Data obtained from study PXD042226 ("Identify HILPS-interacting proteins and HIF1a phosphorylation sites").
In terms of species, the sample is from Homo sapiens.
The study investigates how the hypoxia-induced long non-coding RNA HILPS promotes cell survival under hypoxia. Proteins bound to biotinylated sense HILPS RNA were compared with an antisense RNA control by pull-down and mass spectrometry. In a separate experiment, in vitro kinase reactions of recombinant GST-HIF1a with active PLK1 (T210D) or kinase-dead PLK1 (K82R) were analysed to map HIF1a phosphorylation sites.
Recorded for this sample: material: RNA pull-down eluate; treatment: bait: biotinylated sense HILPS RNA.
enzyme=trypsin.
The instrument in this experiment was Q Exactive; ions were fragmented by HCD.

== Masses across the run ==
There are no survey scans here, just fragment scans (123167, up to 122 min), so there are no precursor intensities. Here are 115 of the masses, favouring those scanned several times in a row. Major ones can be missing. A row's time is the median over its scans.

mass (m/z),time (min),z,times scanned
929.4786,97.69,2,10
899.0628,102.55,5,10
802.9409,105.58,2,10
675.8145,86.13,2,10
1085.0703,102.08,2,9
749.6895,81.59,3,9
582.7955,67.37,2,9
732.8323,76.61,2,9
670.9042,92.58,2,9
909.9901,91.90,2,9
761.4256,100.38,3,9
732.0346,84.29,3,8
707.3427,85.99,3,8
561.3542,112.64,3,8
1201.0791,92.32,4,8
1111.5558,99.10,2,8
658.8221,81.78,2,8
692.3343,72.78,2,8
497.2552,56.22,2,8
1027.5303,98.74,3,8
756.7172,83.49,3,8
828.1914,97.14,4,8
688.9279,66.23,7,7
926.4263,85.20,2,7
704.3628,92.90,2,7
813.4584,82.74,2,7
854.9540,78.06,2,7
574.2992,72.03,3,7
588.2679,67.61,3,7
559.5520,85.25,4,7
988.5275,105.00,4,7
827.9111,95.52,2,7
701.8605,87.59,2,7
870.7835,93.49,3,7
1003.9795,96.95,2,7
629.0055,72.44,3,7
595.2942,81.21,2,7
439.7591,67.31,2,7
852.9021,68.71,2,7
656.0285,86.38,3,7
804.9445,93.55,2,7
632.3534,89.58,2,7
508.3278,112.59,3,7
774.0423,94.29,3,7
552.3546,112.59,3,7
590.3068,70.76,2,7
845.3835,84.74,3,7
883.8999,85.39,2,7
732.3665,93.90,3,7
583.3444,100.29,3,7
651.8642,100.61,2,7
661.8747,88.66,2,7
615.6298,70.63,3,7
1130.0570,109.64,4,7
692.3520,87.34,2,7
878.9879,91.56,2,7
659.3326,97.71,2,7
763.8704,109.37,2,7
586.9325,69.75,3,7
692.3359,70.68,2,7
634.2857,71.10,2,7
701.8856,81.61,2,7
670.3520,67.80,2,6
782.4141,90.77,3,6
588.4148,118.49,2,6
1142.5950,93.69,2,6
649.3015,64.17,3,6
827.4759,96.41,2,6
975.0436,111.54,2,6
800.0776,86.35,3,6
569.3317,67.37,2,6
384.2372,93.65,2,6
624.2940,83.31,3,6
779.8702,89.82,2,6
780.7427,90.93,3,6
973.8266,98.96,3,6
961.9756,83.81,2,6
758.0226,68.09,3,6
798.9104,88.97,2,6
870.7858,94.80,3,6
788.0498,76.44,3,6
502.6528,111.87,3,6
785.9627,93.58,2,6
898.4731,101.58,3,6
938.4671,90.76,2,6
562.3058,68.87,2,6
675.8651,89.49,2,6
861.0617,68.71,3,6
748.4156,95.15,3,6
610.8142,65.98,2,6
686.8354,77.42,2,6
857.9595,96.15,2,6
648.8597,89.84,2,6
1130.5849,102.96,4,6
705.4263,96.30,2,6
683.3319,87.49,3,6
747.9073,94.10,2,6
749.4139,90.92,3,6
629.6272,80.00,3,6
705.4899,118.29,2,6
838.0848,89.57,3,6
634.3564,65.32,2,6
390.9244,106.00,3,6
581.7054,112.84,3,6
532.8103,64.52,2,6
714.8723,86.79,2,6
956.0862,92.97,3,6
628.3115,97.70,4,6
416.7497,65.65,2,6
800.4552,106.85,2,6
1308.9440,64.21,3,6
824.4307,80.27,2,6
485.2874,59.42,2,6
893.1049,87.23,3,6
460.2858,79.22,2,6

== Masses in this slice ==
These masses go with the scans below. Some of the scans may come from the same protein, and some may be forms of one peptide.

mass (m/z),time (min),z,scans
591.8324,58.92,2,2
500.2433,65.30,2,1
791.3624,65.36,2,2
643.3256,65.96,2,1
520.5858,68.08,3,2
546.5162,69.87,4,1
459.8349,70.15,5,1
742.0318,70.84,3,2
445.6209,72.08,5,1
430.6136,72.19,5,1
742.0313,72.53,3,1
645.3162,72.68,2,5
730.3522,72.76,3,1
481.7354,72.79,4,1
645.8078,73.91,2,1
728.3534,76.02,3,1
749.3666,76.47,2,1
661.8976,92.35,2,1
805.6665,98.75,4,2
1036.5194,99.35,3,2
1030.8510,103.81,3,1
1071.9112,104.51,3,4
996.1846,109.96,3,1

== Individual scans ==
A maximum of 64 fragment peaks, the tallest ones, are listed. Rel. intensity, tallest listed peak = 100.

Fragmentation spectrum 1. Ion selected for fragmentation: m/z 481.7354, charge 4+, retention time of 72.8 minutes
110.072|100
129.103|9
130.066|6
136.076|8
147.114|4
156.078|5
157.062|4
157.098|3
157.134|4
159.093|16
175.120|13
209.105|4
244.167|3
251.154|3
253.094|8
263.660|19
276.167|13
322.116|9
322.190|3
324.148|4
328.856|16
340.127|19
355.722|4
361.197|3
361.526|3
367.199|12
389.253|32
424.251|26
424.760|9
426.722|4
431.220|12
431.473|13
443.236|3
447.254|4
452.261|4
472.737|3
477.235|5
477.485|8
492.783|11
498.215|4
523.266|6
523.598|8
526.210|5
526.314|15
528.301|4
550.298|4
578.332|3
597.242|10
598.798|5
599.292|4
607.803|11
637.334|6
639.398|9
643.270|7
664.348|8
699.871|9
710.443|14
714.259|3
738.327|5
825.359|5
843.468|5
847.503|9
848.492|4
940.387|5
Explained peaks: {"immonium H": 110.072, "immonium W": 159.093, "y1": 175.120, "internal HA": 209.105, "internal LH": 251.154, "internal DH": 253.094, "y4(2+)": 263.660, "y2": 276.167, "b3-H2O": 322.116, "internal HAL": 322.190, "internal HW": 324.148, "y8(3+)": 328.856, "b3": 340.127, "y6(2+)": 355.722, "y9(3+)": 367.199, "y3": 389.253, "y7(2+)": 424.251, "y14(4+)": 431.220, "y14(4+) isotope": 431.473, "y11(3+)": 443.236, "precursor-H2O(4+)": 477.235, "precursor-NH3(4+)": 477.485, "y8(2+)": 492.783, "a4": 498.215, "b4": 526.210, "y4": 526.314, "y9(2+)": 550.298, "b5": 597.242, "y10-H2O(2+)": 598.798, "y10-NH3(2+)": 599.292, "y10(2+)": 607.803, "y5": 639.398, "b11(2+)": 643.270, "y11(2+)": 664.348, "y12(2+)": 699.871, "y6": 710.443, "b7": 825.359, "y7": 847.503, "b8": 940.387}
Assignment: SDHWALDDHHALHLTR
Probability correct: 0.99

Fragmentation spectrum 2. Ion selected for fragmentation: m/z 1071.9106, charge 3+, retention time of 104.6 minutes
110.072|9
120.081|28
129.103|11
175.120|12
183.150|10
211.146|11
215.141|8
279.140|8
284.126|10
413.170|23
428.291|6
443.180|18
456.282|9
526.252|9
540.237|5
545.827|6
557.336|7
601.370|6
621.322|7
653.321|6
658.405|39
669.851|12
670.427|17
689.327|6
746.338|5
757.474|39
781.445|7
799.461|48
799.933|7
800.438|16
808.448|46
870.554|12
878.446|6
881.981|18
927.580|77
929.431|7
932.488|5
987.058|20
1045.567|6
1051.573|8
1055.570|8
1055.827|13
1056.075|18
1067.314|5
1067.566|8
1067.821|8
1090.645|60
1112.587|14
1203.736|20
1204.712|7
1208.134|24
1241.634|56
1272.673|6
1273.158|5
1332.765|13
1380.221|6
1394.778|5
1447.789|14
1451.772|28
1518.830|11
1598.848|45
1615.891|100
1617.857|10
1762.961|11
Explained peaks: {"immonium F": 120.081, "y1": 175.120, "internal PL-CO": 183.150, "internal PL": 211.146, "internal TI": 215.141, "internal PAD": 284.126, "internal PADE": 413.170, "a4": 428.291, "internal EPSE": 443.180, "b4": 456.282, "internal PADEL": 526.252, "internal PSEEP": 540.237, "y10(2+)": 545.827, "b5": 557.336, "y5": 601.370, "b11(2+)": 621.322, "internal PSEEPL": 653.321, "y6": 658.405, "b12(2+)": 669.851, "b6": 670.427, "y7": 757.474, "b7-H2O": 781.445, "b7": 799.461, "b14(2+)": 799.933, "y15(2+)": 808.448, "y8": 870.554, "y16(2+)": 881.981, "y9": 927.580, "b17-H2O(2+)": 932.488, "y18(2+)": 987.058, "y19(2+)": 1051.573, "y10": 1090.645, "b10": 1112.587, "y11": 1203.736, "y22(2+)": 1208.134, "b11": 1241.634, "y23(2+)": 1272.673, "y12": 1332.765, "y13": 1447.789, "b13": 1451.772, "y14": 1518.830, "b14": 1598.848, "y15": 1615.891, "y16": 1762.961}
Assignment: KLDVTIEPSEEPLFPADELYGIVGANLKR
Probability correct: 0.99

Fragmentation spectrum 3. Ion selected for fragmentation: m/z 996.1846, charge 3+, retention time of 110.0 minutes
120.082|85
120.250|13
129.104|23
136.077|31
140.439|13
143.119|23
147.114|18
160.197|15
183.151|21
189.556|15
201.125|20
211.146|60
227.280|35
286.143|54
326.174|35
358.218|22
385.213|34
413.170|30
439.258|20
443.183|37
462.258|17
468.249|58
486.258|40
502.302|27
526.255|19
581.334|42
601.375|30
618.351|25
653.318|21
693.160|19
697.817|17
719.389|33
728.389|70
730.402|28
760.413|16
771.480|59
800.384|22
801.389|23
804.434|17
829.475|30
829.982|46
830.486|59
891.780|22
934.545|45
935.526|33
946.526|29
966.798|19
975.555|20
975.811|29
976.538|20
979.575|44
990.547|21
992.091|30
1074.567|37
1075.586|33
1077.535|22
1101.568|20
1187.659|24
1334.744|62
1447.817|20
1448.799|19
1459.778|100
Explained peaks: {"immonium F": 120.082, "y1-H2O": 129.104, "immonium Y": 136.077, "a1": 143.119, "y1": 147.114, "b2": 286.143, "internal PLF": 358.218, "b3": 385.213, "internal PADE": 413.170, "internal EPSE": 443.183, "b4-H2O": 468.249, "b4": 486.258, "y5": 502.302, "internal PADEL": 526.255, "b5-H2O": 581.334, "y6": 601.375, "internal PSEEPL": 653.318, "b6": 728.389, "y14(2+)": 730.402, "y8": 771.480, "y9": 934.545, "y14": 1459.778}
Assignment: [Carbamidomethyl]-LDVTIEPSEEPLFPADELYGIVGANLK
Probability correct: 0.40

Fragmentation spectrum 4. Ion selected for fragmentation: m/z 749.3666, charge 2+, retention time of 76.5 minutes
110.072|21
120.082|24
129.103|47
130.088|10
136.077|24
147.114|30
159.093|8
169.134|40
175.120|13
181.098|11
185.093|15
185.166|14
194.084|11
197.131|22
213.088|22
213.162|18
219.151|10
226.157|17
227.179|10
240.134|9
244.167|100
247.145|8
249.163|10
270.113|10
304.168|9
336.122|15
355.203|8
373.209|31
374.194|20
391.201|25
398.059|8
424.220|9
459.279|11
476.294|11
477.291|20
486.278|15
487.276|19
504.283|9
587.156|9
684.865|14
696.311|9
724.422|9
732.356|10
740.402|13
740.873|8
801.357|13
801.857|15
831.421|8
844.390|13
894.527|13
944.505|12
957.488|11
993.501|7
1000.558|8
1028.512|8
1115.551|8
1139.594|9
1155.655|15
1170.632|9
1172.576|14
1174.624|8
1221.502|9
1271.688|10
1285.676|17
Explained peaks: {"y1-H2O": 129.103, "y1-NH3": 130.088, "immonium Y": 136.077, "y1": 147.114, "a2": 185.093, "b2": 213.088, "y3": 424.220, "y6": 844.390, "y7": 957.488, "y8": 1028.512, "y9": 1115.551, "y10": 1172.576, "y11": 1285.676}
Assignment: PDLGSALYQENYK
Probability correct: 0.95

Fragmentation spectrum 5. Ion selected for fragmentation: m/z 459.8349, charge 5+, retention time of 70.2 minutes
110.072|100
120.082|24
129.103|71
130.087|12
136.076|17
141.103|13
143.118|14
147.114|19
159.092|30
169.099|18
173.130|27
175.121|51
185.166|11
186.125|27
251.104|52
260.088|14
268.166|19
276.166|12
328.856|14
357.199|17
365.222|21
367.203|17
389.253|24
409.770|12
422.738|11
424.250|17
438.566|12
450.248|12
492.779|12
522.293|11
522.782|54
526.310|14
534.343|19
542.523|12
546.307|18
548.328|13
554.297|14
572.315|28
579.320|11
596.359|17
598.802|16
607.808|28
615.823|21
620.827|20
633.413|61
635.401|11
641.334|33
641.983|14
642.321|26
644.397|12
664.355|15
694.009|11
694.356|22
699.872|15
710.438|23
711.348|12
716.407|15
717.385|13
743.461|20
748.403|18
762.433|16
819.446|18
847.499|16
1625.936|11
Relative to scan 1, the neutral mass is about 371.23 Da heavier. Recurring here: scan 1's y7, y7(2+), y8(2+), y8(3+), y9(3+), y10(2+), y11(2+) and y12(2+). Shifted by that mass: scan 1's b3 to 711.348 (b7 here).
Explained peaks: {"immonium H": 110.072, "immonium W": 159.092, "y1": 175.121, "y3-H2O(2+)": 186.125, "y2": 276.166, "y8(3+)": 328.856, "y9(3+)": 367.203, "y3": 389.253, "y7(2+)": 424.250, "y8(2+)": 492.779, "y4": 526.310, "y10-H2O(2+)": 598.802, "y10(2+)": 607.808, "y16(3+)": 641.983, "y16(3+) isotope": 642.321, "y11(2+)": 664.355, "y18(3+)": 694.009, "y12(2+)": 699.872, "y6": 710.438, "b7": 711.348, "y7": 847.499}
Assignment: KSGVSDHWALDDHHALHLTR
Probability correct: 0.99

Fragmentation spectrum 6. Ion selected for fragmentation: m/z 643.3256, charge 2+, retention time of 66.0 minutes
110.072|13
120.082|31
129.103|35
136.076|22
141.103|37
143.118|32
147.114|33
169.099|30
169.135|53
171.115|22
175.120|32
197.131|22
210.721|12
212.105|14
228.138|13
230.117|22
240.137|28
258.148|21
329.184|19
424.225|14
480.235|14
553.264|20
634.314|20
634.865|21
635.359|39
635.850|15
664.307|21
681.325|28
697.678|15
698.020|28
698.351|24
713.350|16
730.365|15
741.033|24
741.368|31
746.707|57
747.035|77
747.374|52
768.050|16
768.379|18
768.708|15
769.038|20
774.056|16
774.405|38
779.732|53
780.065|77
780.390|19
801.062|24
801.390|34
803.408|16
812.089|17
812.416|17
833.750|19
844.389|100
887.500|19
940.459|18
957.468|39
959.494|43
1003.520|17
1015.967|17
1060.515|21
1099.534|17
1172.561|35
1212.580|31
Compared with scan 4, this peptide measures about 212.08 Da lighter. Recurring here: scan 4's y1, y3, y6, y7 and y10.
Explained peaks: {"y1-H2O": 129.103, "immonium Y": 136.076, "a2": 143.118, "y1": 147.114, "b2": 171.115, "b3-H2O": 240.137, "b3": 258.148, "b4": 329.184, "y3": 424.225, "y4": 553.264, "precursor-H2O(2+)": 634.314, "y5-NH3": 664.307, "y5": 681.325, "y6": 844.389, "y7-NH3": 940.459, "y7": 957.468, "y10": 1172.561}
Assignment: LGSALYQENYK
Probability correct: 0.99

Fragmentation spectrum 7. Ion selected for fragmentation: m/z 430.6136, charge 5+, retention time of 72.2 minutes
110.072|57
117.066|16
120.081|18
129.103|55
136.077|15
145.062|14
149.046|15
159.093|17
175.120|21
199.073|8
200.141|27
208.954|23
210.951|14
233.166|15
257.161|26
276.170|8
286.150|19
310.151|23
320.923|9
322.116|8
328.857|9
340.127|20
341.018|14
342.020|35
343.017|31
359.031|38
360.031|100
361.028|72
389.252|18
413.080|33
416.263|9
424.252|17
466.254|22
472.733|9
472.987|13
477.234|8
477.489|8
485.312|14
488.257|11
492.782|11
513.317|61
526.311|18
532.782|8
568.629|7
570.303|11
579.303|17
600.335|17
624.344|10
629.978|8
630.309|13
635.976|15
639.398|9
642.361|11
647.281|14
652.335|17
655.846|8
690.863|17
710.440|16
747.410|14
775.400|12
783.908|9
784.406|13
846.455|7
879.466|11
Explained peaks: {"immonium H": 110.072, "a2": 117.066, "b2": 145.062, "immonium W": 159.093, "y1": 175.120, "y2": 276.170, "internal SDH-H2O": 322.116, "y8(3+)": 328.857, "internal SDH": 340.127, "y3": 389.252, "y7(2+)": 424.252, "b9(2+)": 477.234, "y8(2+)": 492.782, "y4": 526.311, "y14(3+)": 568.629, "y16(3+)": 635.976, "y5": 639.398, "y12(2+)": 690.863, "y6": 710.440, "y13-NH3(2+)": 775.400, "y13(2+)": 783.908, "y13(2+) isotope": 784.406}
Assignment: SGVSDHWALD[Dehydrated]DHHALHLTR
Probability correct: 0.45
Other candidates: SGVSDHWALDD[Dehydrated]HHALHLTR 0.45
The peaks do not settle the modification site.

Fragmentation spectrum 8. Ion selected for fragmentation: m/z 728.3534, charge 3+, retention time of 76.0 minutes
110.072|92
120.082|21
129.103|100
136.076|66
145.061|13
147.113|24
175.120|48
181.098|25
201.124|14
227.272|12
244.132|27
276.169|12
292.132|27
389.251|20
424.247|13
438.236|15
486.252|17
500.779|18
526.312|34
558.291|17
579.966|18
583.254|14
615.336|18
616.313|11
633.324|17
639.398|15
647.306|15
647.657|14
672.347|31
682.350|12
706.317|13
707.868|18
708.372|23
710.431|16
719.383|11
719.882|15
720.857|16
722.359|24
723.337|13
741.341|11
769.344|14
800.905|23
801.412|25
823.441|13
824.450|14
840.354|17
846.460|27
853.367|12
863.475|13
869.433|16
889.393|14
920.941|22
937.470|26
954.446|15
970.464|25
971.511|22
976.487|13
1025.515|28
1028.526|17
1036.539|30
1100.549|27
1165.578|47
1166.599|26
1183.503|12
Compared with scan 5, the neutral mass is about 112.10 Da lighter. The peaks in common include that scan's y1, y2, y3, y4 and y6.
Explained peaks: {"immonium H": 110.072, "b2": 145.061, "y1": 175.120, "b3": 244.132, "y2": 276.169, "b6(2+)": 292.132, "y3": 389.251, "y8(2+)": 500.779, "y4": 526.312, "y9(2+)": 558.291, "b6": 583.254, "y5": 639.398, "y11(2+)": 672.347, "y12(2+)": 707.868, "y12(2+) isotope": 708.372, "y6": 710.431, "precursor-H2O(3+)": 722.359, "y13(2+)": 800.905, "y13(2+) isotope": 801.412, "b8": 840.354, "y7-NH3": 846.460, "y7": 863.475, "y14(2+)": 869.433, "b17(2+)": 954.446, "y16(2+)": 970.464, "b11": 1183.503}
Assignment: SGVSDHWALDDHH[Oxidation]ALHLTR
Probability correct: 0.50
Other candidates: SGVSDHWALDDH[Oxidation]HALHLTR 0.25
The peaks do not settle the modification site.

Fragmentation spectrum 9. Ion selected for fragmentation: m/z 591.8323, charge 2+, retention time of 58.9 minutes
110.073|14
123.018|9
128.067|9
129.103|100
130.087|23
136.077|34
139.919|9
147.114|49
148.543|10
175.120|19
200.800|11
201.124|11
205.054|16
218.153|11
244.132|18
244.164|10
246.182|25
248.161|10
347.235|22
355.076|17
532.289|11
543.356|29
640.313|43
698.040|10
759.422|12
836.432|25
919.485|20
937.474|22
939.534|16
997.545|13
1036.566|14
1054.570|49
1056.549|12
Explained peaks: {"y1-H2O": 129.103, "y1-NH3": 130.087, "immonium Y": 136.077, "y1": 147.114, "internal VT": 201.124, "y2": 246.182, "y3": 347.235, "y5": 543.356, "b6": 640.313, "b8": 836.432, "b9-H2O": 919.485, "b9": 937.474, "y9": 997.545, "b10": 1036.566, "y10": 1054.570}
Assignment: KGGAYYPVTVK
Probability correct: 0.99

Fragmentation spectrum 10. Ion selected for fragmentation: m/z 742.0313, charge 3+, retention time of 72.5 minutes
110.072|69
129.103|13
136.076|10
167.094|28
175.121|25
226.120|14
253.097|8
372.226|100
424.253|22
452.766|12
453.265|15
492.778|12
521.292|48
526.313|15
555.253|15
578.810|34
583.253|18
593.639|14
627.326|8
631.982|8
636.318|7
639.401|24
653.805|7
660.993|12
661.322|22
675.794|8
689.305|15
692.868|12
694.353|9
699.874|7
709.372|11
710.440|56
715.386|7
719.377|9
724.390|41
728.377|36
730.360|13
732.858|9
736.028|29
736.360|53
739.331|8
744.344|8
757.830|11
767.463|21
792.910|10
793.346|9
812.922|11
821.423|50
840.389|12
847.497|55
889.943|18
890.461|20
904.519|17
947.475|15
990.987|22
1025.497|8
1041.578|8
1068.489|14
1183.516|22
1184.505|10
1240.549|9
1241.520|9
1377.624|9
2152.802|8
Compared with scan 5, the neutral mass is about 71.07 Da lighter. Shared peaks include that scan's y1, y4, y6, y7 and y7(2+).
Explained peaks: {"immonium H": 110.072, "y1": 175.121, "b3-H2O": 226.120, "internal DH": 253.097, "y3-NH3": 372.226, "y7(2+)": 424.253, "y8(2+)": 521.292, "y4": 526.313, "y9(2+)": 578.810, "b6": 583.253, "y10-H2O(2+)": 627.326, "y10(2+)": 636.318, "y5": 639.401, "y16(3+)": 660.993, "y16(3+) isotope": 661.322, "b12(2+)": 689.305, "y11(2+)": 692.868, "y6": 710.440, "y12-H2O(2+)": 719.377, "y12(2+)": 728.377, "precursor-H2O(3+)": 736.028, "precursor-NH3(3+)": 736.360, "b13(2+)": 757.830, "b14(2+)": 793.346, "y13-NH3(2+)": 812.922, "y13(2+)": 821.423, "b8": 840.389, "y7": 847.497, "y14(2+)": 889.943, "y15(2+)": 947.475, "y16(2+)": 990.987, "b18(2+)": 1025.497, "y8": 1041.578, "b10": 1068.489, "b11": 1183.516}
Assignment: SGVSDHWALDDH[Carbamidomethyl]HALHLTR
Probability correct: 0.60
Other candidates: SGVSDHWALDDHH[Carbamidomethyl]ALHLTR 0.10
The peaks do not settle the modification site.

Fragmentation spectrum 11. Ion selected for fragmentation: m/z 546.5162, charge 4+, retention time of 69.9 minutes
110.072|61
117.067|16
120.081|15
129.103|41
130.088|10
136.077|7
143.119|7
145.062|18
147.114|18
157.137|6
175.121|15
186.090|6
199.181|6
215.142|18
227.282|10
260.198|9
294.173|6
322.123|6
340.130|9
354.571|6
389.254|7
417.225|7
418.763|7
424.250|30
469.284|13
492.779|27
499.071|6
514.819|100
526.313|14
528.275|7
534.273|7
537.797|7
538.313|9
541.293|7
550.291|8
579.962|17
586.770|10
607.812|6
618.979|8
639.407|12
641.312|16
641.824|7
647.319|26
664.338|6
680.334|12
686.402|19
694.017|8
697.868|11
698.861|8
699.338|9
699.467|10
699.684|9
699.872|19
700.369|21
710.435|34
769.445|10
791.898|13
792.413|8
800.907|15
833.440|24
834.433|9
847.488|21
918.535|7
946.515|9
Compared with scan 5, the neutral mass is about 112.10 Da lighter. Recurring here: that scan's y3, y4, y6, y7, y7(2+), y8(2+), y10(2+) and y12(2+).
Explained peaks: {"immonium H": 110.072, "a2": 117.067, "b2": 145.062, "y1": 175.121, "internal LT": 215.142, "internal SDH": 340.130, "y3": 389.254, "y7(2+)": 424.250, "y8(2+)": 492.779, "y4": 526.313, "y13(3+)": 534.273, "y9-H2O(2+)": 541.293, "y9(2+)": 550.291, "y14(3+)": 579.962, "y10(2+)": 607.812, "y5": 639.407, "y16(3+)": 647.319, "y11(2+)": 664.338, "y17(3+)": 680.334, "y18(3+)": 699.338, "y12(2+)": 699.872, "y12(2+) isotope": 700.369, "y6": 710.435, "y13-H2O(2+)": 791.898, "y13(2+)": 800.907, "y7": 847.488}
Assignment: SGVSDHW[Oxidation]ALDDHHALHLTR
Probability correct: 0.85

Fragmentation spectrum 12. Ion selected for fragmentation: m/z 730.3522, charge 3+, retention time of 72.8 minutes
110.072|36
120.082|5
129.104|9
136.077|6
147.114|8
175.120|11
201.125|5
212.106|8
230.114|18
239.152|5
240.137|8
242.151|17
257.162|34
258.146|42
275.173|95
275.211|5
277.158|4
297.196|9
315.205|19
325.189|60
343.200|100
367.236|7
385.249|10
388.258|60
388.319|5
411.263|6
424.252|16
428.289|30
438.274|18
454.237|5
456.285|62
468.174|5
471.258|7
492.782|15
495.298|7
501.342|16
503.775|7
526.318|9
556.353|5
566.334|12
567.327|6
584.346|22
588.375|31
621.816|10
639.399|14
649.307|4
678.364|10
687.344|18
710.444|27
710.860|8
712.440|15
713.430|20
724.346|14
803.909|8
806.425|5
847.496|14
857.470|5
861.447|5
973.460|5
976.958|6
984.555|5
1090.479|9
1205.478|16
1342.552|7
Against scan 11, this peptide measures about 6.00 Da heavier. Recurring here: that scan's y1, y4, y5, y6, y7, y7(2+) and y8(2+). Moved by the same mass, divided by the ion's charge: scan 11's y13(2+) to 803.909, y16(3+) to 649.307.
Explained peaks: {"immonium H": 110.072, "y1": 175.120, "y7(2+)": 424.252, "y8(2+)": 492.782, "y4": 526.318, "y5": 639.399, "y16(3+)": 649.307, "y6": 710.444, "y12(2+)": 710.860, "precursor-H2O(3+)": 724.346, "y13(2+)": 803.909, "y7": 847.496, "y16(2+)": 973.460, "y8": 984.555, "b11": 1205.478, "b12": 1342.552}
Assignment: SGVSDHWALDDHHALHLTR with a sodium ion in place of a proton (+21.982 Da); the site is not settled
Probability correct: 0.90

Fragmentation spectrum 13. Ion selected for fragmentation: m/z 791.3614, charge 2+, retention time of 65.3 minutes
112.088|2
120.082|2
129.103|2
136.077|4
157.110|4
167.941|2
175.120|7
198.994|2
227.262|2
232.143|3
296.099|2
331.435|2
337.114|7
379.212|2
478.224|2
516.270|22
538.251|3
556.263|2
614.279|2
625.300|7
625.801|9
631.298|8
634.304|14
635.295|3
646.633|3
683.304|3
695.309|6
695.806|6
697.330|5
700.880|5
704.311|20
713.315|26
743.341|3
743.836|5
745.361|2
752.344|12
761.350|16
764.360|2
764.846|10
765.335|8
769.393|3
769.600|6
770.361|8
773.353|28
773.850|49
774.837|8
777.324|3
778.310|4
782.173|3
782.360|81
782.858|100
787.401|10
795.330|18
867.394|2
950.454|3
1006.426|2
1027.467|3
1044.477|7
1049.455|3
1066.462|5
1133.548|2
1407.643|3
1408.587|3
Explained peaks: {"immonium R-NH3": 112.088, "immonium F": 120.082, "y1-H2O": 157.110, "y1": 175.120, "y2": 232.143, "b3": 337.114, "y3": 379.212, "y4": 516.270, "internal RDHF": 556.263, "y5-NH3": 614.279, "y5": 631.298, "y11-NH3(2+)": 683.304, "b12-H2O(2+)": 695.309, "b12-H2O(2+) isotope": 695.806, "b12(2+)": 704.311, "y6-H2O": 769.393, "b7-H2O": 777.324, "b7-NH3": 778.310, "precursor-H2O(2+)": 782.360, "precursor-NH3(2+)": 782.858, "y6": 787.401, "b7": 795.330, "b9": 1066.462}
Assignment: QADVFPDRDHFGR with a sodium ion in place of a proton (+21.982 Da) (unlocalised)
Probability correct: 0.90

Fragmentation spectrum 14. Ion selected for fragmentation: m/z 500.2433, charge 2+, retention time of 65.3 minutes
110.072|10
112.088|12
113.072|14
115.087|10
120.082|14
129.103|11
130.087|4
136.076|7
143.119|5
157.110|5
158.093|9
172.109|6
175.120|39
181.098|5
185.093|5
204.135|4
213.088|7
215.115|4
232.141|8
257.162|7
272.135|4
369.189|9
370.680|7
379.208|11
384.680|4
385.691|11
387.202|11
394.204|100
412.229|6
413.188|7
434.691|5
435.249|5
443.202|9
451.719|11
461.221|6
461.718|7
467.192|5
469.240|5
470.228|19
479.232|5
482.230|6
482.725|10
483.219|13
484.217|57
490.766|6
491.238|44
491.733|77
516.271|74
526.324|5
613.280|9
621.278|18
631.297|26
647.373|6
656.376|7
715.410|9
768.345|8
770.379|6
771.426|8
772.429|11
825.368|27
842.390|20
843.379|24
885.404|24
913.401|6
Against scan 13, this peptide measures about 582.24 Da lighter. Recurring here: scan 13's y1, y2, y3, y4 and y5. Shifted by that mass, divided by the ion's charge: scan 13's b7 to 213.088 (b2 here), b9 to 484.217 (b4 here), b12(2+) to 413.188 (b7(2+) here).
Explained peaks: {"immonium H": 110.072, "immonium R-NH3": 112.088, "immonium F": 120.082, "y1-H2O": 157.110, "y1-NH3": 158.093, "y1": 175.120, "a2": 185.093, "b2": 213.088, "y2-NH3": 215.115, "y2": 232.141, "internal DR": 272.135, "b3": 369.189, "y3": 379.208, "b6(2+)": 384.680, "y6-NH3(2+)": 385.691, "y6(2+)": 394.204, "b7(2+)": 413.188, "y7-NH3(2+)": 443.202, "y7(2+)": 451.719, "b4-NH3": 467.192, "b4": 484.217, "precursor-H2O(2+)": 491.238, "precursor-NH3(2+)": 491.733, "y4": 516.271, "b5": 621.278, "y5": 631.297, "b6": 768.345, "y6-NH3": 770.379, "b7": 825.368, "y7-NH3": 885.404}
Assignment: PDRDHFGR
Probability correct: 0.99

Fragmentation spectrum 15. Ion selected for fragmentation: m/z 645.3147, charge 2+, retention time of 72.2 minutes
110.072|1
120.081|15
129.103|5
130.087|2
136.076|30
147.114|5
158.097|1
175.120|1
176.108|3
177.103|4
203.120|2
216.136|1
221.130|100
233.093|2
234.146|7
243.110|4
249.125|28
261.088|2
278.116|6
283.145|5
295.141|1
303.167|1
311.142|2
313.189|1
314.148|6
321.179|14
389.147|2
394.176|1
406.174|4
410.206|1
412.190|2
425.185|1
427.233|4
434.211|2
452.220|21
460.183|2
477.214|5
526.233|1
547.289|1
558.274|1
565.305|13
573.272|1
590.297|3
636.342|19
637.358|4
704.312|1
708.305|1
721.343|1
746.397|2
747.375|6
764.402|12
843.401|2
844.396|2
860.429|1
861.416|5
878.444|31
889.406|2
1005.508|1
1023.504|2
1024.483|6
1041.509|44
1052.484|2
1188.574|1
Explained peaks: {"immonium F": 120.081, "y1-H2O": 129.103, "y1-NH3": 130.087, "immonium Y": 136.076, "y1": 147.114, "y2-H2O": 216.136, "a2": 221.130, "y2": 234.146, "internal NQ": 243.110, "b2": 249.125, "internal YN": 278.116, "internal FY-CO": 283.145, "y3-H2O": 303.167, "internal FY": 311.142, "internal QAI": 313.189, "internal NQA": 314.148, "y3": 321.179, "b3-H2O": 394.176, "internal YNQ": 406.174, "b3": 412.190, "internal FYN": 425.185, "internal NQAI": 427.233, "y4-H2O": 434.211, "y4": 452.220, "internal YNQA": 477.214, "b4": 526.233, "y5-H2O": 547.289, "y5": 565.305, "y6": 636.342, "b6-NH3": 708.305, "y7-H2O": 746.397, "y7-NH3": 747.375, "y7": 764.402, "y8-H2O": 860.429, "y8-NH3": 861.416, "y8": 878.444, "y9-H2O": 1023.504, "y9-NH3": 1024.483, "y9": 1041.509, "y10": 1188.574}
Assignment: TFYNQAIMSSK
Probability correct: 0.99

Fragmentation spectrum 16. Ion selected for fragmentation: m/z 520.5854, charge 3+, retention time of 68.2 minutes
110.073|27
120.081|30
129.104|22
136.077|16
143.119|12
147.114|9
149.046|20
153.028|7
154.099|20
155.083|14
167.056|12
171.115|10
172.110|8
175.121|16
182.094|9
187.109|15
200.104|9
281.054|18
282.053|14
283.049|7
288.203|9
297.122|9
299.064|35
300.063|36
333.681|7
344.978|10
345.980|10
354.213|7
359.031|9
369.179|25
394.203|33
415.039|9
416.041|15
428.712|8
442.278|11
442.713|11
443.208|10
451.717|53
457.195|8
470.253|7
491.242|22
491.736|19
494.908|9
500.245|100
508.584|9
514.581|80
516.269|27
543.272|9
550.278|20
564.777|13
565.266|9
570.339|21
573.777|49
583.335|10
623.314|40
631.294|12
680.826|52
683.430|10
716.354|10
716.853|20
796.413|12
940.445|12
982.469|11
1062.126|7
Relative to scan 13, this peptide measures about 21.97 Da lighter. Shared peaks include scan 13's y1, y4 and y5.
Explained peaks: {"immonium H": 110.073, "immonium F": 120.081, "a2": 172.110, "y1": 175.121, "b2-H2O": 182.094, "b2": 200.104, "b3-H2O": 297.122, "y6(2+)": 394.203, "y7-H2O(2+)": 442.713, "y7-NH3(2+)": 443.208, "y7(2+)": 451.717, "y8-H2O(2+)": 491.242, "y8-NH3(2+)": 491.736, "y8(2+)": 500.245, "precursor-H2O(3+)": 514.581, "y4": 516.269, "y9-H2O(2+)": 564.777, "y9-NH3(2+)": 565.266, "y9(2+)": 573.777, "y10(2+)": 623.314, "y5": 631.294, "y11(2+)": 680.826, "y12(2+)": 716.354}
Assignment: QADVFPDRDHFGR
Probability correct: 0.99

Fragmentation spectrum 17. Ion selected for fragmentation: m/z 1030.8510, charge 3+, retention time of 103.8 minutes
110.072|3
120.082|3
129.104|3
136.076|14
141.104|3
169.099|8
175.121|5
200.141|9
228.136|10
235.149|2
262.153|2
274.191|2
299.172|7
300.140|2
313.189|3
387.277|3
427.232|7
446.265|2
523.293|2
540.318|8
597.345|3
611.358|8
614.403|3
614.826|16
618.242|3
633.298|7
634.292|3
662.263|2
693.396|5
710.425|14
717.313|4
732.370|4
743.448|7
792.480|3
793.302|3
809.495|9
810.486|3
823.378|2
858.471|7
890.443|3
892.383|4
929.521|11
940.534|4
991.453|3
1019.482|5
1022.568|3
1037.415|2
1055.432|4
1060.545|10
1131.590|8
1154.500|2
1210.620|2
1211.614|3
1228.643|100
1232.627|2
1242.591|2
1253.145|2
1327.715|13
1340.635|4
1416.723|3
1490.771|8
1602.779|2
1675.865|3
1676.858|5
Explained peaks: no assignments
Assignment: unidentified

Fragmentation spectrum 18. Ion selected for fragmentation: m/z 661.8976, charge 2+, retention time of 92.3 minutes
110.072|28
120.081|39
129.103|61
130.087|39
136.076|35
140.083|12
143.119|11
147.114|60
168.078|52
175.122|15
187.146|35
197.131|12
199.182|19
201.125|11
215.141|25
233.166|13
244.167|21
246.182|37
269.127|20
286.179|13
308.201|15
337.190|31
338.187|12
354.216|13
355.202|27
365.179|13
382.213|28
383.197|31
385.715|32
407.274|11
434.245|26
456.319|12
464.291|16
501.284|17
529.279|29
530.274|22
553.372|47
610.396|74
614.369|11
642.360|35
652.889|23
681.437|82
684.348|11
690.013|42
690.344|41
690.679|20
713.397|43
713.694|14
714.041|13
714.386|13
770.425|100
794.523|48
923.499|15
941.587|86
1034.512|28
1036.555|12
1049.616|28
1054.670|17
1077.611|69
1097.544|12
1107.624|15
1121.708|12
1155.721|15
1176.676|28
Explained peaks: {"immonium F": 120.081, "y1-H2O": 129.103, "y1-NH3": 130.087, "y1": 147.114, "b2-H2O": 168.078, "internal T[Dehydrated]I": 197.131, "y2": 246.182, "b3": 269.127, "a4": 354.216, "b4-NH3": 365.179, "b4": 382.213, "y4": 456.319, "a5": 501.284, "b5": 529.279, "y5": 553.372, "y6": 610.396, "a6": 614.369, "b6": 642.360, "precursor-H2O(2+)": 652.889, "y7": 681.437, "b7": 713.397, "b8": 770.425, "y8": 794.523, "y9": 941.587, "a11": 1049.616, "y10": 1054.670, "b11": 1077.611, "b12": 1176.676}
Assignment: QGT[Dehydrated]IFLAGPPLVK
Probability correct: 0.70

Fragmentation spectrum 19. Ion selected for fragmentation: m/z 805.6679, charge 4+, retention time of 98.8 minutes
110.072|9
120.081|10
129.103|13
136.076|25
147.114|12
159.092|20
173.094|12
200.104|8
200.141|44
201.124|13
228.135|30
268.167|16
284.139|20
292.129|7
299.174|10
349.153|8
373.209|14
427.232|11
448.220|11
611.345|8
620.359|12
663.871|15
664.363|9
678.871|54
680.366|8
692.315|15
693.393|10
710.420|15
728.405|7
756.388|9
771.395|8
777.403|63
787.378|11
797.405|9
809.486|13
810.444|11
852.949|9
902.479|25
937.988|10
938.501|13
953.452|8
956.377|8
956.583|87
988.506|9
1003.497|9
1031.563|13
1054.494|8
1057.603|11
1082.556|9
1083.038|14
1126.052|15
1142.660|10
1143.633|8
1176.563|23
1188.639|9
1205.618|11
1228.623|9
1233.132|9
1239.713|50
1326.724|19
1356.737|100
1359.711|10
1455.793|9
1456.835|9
Explained peaks: {"y1-H2O": 129.103, "immonium Y": 136.076, "y1": 147.114, "a2": 200.141, "b2": 228.135, "internal VPA": 268.167, "internal GAY": 292.129, "b3": 299.174, "internal GGAY": 349.153, "b4": 427.232, "b6": 611.345, "y12(2+)": 678.871, "b7-NH3": 693.393, "b7": 710.420, "y13(2+)": 728.405, "b8": 809.486, "y17(2+)": 902.479, "y18(2+)": 937.988, "y19(2+)": 988.506, "y9": 1057.603, "y10": 1188.639, "y12": 1356.737, "y13": 1455.793}
Assignment: NIAQIAVVMGSC[Carbamidomethyl]TAGGAYVPAMADENIIVRK
Probability correct: 0.90

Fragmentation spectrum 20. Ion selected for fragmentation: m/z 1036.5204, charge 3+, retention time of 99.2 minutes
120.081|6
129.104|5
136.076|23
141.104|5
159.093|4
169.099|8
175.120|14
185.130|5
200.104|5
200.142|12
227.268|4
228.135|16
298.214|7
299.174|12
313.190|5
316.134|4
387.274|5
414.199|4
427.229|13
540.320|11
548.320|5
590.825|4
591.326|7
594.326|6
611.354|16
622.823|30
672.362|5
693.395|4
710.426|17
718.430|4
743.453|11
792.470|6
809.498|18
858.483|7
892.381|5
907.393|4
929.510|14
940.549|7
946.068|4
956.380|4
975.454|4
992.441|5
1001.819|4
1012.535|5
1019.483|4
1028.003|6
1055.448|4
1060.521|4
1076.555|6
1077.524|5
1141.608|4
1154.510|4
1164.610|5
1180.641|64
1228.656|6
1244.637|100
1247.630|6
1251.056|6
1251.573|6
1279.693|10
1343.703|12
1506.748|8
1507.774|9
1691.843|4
Against scan 19, the neutral mass is about 112.10 Da lighter. Shared peaks include scan 19's b2, b3, b4, b6, b7 and b8. Shifted by that mass, divided by the ion's charge: scan 19's y10 to 1076.555 (y9 here), y12(2+) to 622.823 (y11(2+) here), y13 to 1343.703 (y12 here), y13(2+) to 672.362 (y12(2+) here).
Explained peaks: {"immonium Y": 136.076, "internal PA-CO": 141.104, "internal PA": 169.099, "y1": 175.120, "internal IA": 185.130, "internal AQ": 200.104, "a2": 200.142, "b2": 228.135, "b3": 299.174, "internal IAQ": 313.190, "internal PAM[Oxidation]": 316.134, "y3": 387.274, "b4": 427.229, "b5": 540.320, "y11-CH4SO(2+)": 590.825, "b6-NH3": 594.326, "b6": 611.354, "y11(2+)": 622.823, "y12(2+)": 672.362, "b7-NH3": 693.395, "b7": 710.426, "y6": 743.453, "b8-NH3": 792.470, "b8": 809.498, "y7": 858.483, "y8": 929.510, "b9": 940.549, "y9": 1076.555, "y11-CH4SO": 1180.641, "b12": 1244.637, "y12": 1343.703, "y13": 1506.748, "y16": 1691.843}
Assignment: NIAQIAVVMGSC[Carbamidomethyl]TAGGAYVPAM[Oxidation]ADENIIVR
Probability correct: 0.99

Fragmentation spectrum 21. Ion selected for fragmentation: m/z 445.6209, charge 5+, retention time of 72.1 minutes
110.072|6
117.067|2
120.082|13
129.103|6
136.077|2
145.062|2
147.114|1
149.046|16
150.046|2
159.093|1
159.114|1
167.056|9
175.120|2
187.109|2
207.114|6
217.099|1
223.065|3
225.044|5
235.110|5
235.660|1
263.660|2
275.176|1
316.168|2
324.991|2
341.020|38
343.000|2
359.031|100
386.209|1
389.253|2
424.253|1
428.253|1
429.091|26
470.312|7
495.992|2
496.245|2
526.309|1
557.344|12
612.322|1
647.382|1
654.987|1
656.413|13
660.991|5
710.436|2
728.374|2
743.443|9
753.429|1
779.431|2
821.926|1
Explained peaks: {"immonium H": 110.072, "a2": 117.067, "b2": 145.062, "immonium W": 159.093, "y1": 175.120, "y4(2+)": 263.660, "y9(3+)": 386.209, "y3": 389.253, "y7(2+)": 424.253, "y4": 526.309, "y16(3+)": 660.991, "y6": 710.436, "y12(2+)": 728.374}
Assignment: SGVSDHWALDDH[Carbamidomethyl]HALHLTR
Probability correct: 0.20
Other candidates: SGVSDHWALD[Carbamidomethyl]DHHALHLTR 0.05; SGVSDHWALDD[Carbamidomethyl]HHALHLTR 0.05
The peaks do not settle the modification site.

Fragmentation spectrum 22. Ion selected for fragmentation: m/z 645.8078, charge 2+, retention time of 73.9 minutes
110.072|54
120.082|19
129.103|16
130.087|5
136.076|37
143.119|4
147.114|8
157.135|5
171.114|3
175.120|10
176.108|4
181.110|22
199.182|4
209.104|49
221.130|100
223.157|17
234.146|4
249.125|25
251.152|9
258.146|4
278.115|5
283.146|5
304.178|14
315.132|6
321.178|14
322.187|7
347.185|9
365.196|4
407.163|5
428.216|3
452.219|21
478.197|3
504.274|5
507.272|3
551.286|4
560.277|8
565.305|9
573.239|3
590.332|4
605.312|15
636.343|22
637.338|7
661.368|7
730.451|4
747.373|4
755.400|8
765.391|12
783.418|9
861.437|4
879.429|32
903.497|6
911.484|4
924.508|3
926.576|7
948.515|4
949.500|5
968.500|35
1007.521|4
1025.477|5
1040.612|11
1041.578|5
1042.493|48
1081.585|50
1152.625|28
Relative to scan 15, this peptide measures about 0.99 Da heavier. The peaks in common include that scan's b2, y1, y2, y3, y4, y5 and y6. Shifted by that mass: that scan's y7 to 765.391, y8 to 879.429, y9 to 1042.493.
Explained peaks: {"immonium F": 120.082, "y1-H2O": 129.103, "y1-NH3": 130.087, "immonium Y": 136.076, "y1": 147.114, "a2": 221.130, "y2": 234.146, "b2": 249.125, "internal YN": 278.115, "internal NQ[Deamidated]A": 315.132, "y3": 321.178, "internal NQ[Deamidated]AI": 428.216, "y4": 452.219, "internal YNQ[Deamidated]A": 478.197, "y5": 565.305, "y6": 636.343, "y7-H2O": 747.373, "y7": 765.391, "y8": 879.429, "y9": 1042.493}
Assignment: TFYNQ[Deamidated]AIMSSK
Probability correct: 0.98

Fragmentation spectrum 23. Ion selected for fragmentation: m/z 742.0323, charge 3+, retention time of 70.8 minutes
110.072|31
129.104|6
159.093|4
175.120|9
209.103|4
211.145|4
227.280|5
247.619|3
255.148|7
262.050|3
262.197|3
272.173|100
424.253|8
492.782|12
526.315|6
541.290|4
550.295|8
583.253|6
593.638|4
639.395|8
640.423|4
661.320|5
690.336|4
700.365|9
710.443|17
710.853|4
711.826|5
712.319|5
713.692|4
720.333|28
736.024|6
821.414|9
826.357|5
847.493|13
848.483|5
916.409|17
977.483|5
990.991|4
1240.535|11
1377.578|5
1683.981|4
Explained peaks: {"immonium H": 110.072, "immonium W": 159.093, "y1": 175.120, "internal HA": 209.103, "y4-NH3(2+)": 255.148, "y7(2+)": 424.253, "y8(2+)": 492.782, "y4": 526.315, "y9-H2O(2+)": 541.290, "y9(2+)": 550.295, "b6": 583.253, "y5": 639.395, "y6": 710.443, "precursor-H2O(3+)": 736.024, "y13(2+)": 821.414, "y7": 847.493, "y16(2+)": 990.991, "b11": 1240.535, "b12": 1377.578}
Assignment: SGVSDHWALD[Carbamidomethyl]DHHALHLTR
Probability correct: 0.40
Other candidates: SGVSDH[Carbamidomethyl]WALDDHHALHLTR 0.15; SGVSD[Carbamidomethyl]HWALDDHHALHLTR 0.05
The peaks do not settle the modification site.

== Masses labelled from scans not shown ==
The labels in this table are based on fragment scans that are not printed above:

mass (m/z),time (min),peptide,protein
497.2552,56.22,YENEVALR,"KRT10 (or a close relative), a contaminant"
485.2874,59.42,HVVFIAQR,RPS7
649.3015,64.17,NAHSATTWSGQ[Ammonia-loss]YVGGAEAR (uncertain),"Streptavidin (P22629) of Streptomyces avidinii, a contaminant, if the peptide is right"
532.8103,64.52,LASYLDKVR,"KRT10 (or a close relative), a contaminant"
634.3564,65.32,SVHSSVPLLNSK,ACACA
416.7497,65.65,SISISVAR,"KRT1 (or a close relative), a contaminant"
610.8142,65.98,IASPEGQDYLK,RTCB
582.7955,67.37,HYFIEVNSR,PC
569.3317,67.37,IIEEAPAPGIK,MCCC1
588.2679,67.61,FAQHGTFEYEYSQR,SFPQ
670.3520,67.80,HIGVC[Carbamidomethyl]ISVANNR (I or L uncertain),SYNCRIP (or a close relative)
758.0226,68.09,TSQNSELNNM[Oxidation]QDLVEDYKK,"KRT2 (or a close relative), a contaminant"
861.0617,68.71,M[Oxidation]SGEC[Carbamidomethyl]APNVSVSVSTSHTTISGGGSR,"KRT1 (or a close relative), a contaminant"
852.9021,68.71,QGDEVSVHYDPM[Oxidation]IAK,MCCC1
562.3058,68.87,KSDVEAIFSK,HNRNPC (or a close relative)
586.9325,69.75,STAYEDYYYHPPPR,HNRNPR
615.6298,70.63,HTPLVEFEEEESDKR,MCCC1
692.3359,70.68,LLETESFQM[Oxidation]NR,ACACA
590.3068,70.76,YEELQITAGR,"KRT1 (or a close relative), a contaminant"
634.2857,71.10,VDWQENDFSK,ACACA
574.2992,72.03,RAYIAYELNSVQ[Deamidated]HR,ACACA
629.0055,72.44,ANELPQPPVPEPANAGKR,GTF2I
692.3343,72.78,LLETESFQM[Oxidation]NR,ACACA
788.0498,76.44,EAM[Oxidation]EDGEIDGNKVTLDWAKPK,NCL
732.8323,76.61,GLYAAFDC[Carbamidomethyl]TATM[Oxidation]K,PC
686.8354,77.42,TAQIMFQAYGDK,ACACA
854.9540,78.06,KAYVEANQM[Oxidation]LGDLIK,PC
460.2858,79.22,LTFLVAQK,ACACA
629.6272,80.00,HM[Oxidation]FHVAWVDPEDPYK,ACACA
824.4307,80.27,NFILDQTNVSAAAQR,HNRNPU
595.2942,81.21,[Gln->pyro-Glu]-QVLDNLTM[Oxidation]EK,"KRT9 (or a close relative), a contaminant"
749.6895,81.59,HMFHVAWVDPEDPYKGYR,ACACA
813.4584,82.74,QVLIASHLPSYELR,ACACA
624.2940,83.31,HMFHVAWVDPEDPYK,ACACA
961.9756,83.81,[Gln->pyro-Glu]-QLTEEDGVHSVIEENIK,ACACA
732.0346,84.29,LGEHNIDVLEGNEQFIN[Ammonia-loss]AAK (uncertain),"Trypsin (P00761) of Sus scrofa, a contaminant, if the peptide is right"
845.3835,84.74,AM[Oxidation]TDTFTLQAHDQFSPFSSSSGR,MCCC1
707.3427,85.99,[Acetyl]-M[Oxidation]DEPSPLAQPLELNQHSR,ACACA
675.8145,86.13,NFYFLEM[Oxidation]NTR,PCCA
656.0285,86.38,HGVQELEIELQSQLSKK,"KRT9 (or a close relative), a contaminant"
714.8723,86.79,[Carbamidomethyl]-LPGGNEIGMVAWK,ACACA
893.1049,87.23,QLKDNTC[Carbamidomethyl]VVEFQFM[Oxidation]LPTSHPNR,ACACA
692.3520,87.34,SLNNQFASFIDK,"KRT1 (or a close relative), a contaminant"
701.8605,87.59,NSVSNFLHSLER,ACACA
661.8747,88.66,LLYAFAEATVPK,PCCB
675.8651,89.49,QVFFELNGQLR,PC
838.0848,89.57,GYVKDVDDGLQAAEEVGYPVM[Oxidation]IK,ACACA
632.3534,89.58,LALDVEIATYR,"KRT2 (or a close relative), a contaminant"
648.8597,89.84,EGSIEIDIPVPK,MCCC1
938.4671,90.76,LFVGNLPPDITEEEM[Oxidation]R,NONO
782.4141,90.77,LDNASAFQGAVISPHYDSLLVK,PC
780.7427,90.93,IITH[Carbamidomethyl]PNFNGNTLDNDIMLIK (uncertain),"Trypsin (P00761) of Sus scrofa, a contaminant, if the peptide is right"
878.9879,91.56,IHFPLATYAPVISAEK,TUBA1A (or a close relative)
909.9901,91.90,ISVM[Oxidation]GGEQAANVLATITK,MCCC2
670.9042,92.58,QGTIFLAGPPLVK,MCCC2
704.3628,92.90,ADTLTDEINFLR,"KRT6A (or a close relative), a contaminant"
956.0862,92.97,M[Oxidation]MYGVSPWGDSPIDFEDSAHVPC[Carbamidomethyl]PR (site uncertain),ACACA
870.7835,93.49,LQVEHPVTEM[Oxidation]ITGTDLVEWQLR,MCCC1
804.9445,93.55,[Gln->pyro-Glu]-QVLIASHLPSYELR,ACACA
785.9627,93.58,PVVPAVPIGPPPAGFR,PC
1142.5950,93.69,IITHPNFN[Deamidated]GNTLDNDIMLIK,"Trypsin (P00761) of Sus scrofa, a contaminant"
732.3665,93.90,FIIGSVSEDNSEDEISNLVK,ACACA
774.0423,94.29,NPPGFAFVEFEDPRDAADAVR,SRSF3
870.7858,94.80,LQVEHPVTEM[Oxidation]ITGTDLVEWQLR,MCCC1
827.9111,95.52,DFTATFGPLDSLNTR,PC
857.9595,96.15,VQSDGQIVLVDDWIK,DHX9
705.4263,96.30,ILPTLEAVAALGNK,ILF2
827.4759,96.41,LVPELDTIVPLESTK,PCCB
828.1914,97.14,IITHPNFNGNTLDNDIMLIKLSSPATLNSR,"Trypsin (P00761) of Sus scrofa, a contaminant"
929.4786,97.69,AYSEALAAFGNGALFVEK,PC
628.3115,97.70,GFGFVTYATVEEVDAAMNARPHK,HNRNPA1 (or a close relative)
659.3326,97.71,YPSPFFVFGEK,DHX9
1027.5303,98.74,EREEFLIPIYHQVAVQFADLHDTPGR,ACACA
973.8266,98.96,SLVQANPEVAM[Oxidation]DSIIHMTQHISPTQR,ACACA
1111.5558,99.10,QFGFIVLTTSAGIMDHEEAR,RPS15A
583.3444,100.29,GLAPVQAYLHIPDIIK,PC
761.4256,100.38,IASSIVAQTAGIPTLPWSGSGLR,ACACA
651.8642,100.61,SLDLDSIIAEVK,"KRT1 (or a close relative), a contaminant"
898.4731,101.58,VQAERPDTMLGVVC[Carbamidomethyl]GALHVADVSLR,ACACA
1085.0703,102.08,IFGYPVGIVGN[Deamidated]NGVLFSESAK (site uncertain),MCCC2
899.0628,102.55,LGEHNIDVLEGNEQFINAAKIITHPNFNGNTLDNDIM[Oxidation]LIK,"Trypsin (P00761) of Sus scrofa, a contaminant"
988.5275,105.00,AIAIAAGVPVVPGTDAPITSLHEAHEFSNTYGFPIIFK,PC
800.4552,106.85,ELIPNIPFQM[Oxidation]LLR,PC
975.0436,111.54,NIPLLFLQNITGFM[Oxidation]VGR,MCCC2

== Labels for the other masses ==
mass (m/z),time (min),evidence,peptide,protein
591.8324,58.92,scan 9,KGGAYYPVTVK,MCCC2
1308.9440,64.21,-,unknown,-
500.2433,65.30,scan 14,PDRDHFGR,MCCC2
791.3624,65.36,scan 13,QADVFPDRDHFGR + a sodium ion in place of a proton (+21.982 Da) (site open),MCCC2
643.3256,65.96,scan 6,LGSALYQENYK,MCCC2
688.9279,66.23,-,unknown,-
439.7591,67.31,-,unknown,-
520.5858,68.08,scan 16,QADVFPDRDHFGR,MCCC2
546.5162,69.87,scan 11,SGVSDHW[Oxidation]ALDDHHALHLTR,MCCC2
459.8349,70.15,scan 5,KSGVSDHWALDDHHALHLTR,MCCC2
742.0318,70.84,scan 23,SGVSDHWALD[Carbamidomethyl]DHHALHLTR (only a guess),"MCCC2, if the peptide is right"
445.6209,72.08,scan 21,SGVSDHWALDDH[Carbamidomethyl]HALHLTR (only a guess),"MCCC2, if the peptide is right"
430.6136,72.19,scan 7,SGVSDHWALD[Dehydrated]DHHALHLTR (site uncertain),MCCC2
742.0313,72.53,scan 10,SGVSDHWALDDH[Carbamidomethyl]HALHLTR (uncertain),"MCCC2, if the peptide is right"
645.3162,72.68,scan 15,TFYNQAIMSSK,MCCC2
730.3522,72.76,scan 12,SGVSDHWALDDHHALHLTR + a sodium ion in place of a proton (+21.982 Da) (site open),MCCC2
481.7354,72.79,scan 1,SDHWALDDHHALHLTR,MCCC2
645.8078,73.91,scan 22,TFYNQ[Deamidated]AIMSSK,MCCC2
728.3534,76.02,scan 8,SGVSDHWALDDHH[Oxidation]ALHLTR (uncertain),"MCCC2, if the peptide is right"
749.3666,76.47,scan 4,PDLGSALYQENYK,MCCC2
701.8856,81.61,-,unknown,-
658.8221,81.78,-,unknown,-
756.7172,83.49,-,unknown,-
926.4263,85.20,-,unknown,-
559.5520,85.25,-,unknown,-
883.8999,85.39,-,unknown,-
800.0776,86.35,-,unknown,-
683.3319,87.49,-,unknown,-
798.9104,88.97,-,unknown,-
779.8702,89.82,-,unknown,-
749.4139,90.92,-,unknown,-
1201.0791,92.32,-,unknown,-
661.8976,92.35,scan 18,QGT[Dehydrated]IFLAGPPLVK (uncertain),"MCCC2, if the peptide is right"
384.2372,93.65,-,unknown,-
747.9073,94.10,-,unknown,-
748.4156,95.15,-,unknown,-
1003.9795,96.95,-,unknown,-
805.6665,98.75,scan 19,NIAQIAVVMGSC[Carbamidomethyl]TAGGAYVPAMADENIIVRK,MCCC2
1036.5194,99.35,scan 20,NIAQIAVVMGSC[Carbamidomethyl]TAGGAYVPAM[Oxidation]ADENIIVR,MCCC2
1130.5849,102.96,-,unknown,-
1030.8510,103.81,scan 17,unknown,-
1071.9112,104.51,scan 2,KLDVTIEPSEEPLFPADELYGIVGANLKR,MCCC2
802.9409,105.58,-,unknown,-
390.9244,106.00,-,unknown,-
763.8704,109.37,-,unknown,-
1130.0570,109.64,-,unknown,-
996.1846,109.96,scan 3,[Carbamidomethyl]-LDVTIEPSEEPLFPADELYGIVGANLK (only a guess),"MCCC2, if the peptide is right"
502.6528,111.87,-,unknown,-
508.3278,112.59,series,"probably a PEG-type polymer or detergent, in a series with steps of C2H4O",-
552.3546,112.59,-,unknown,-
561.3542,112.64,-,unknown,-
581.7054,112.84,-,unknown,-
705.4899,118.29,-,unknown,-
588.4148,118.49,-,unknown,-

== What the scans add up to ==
- Scans 1, 2, 4, 5, 6, 7, 9, 11, 12, 13, 14, 15, 16, 19, 20 and 22: 12 peptides of Methylcrotonoyl-CoA carboxylase beta chain, mitochondrial (MCCC2, Q9HCC0). These scans cover residues 35-47, 141-151, 181-235, 269-288 and 299-327 of its 563 residues. Scans 3, 8, 10, 18, 21 and 23 may belong here too.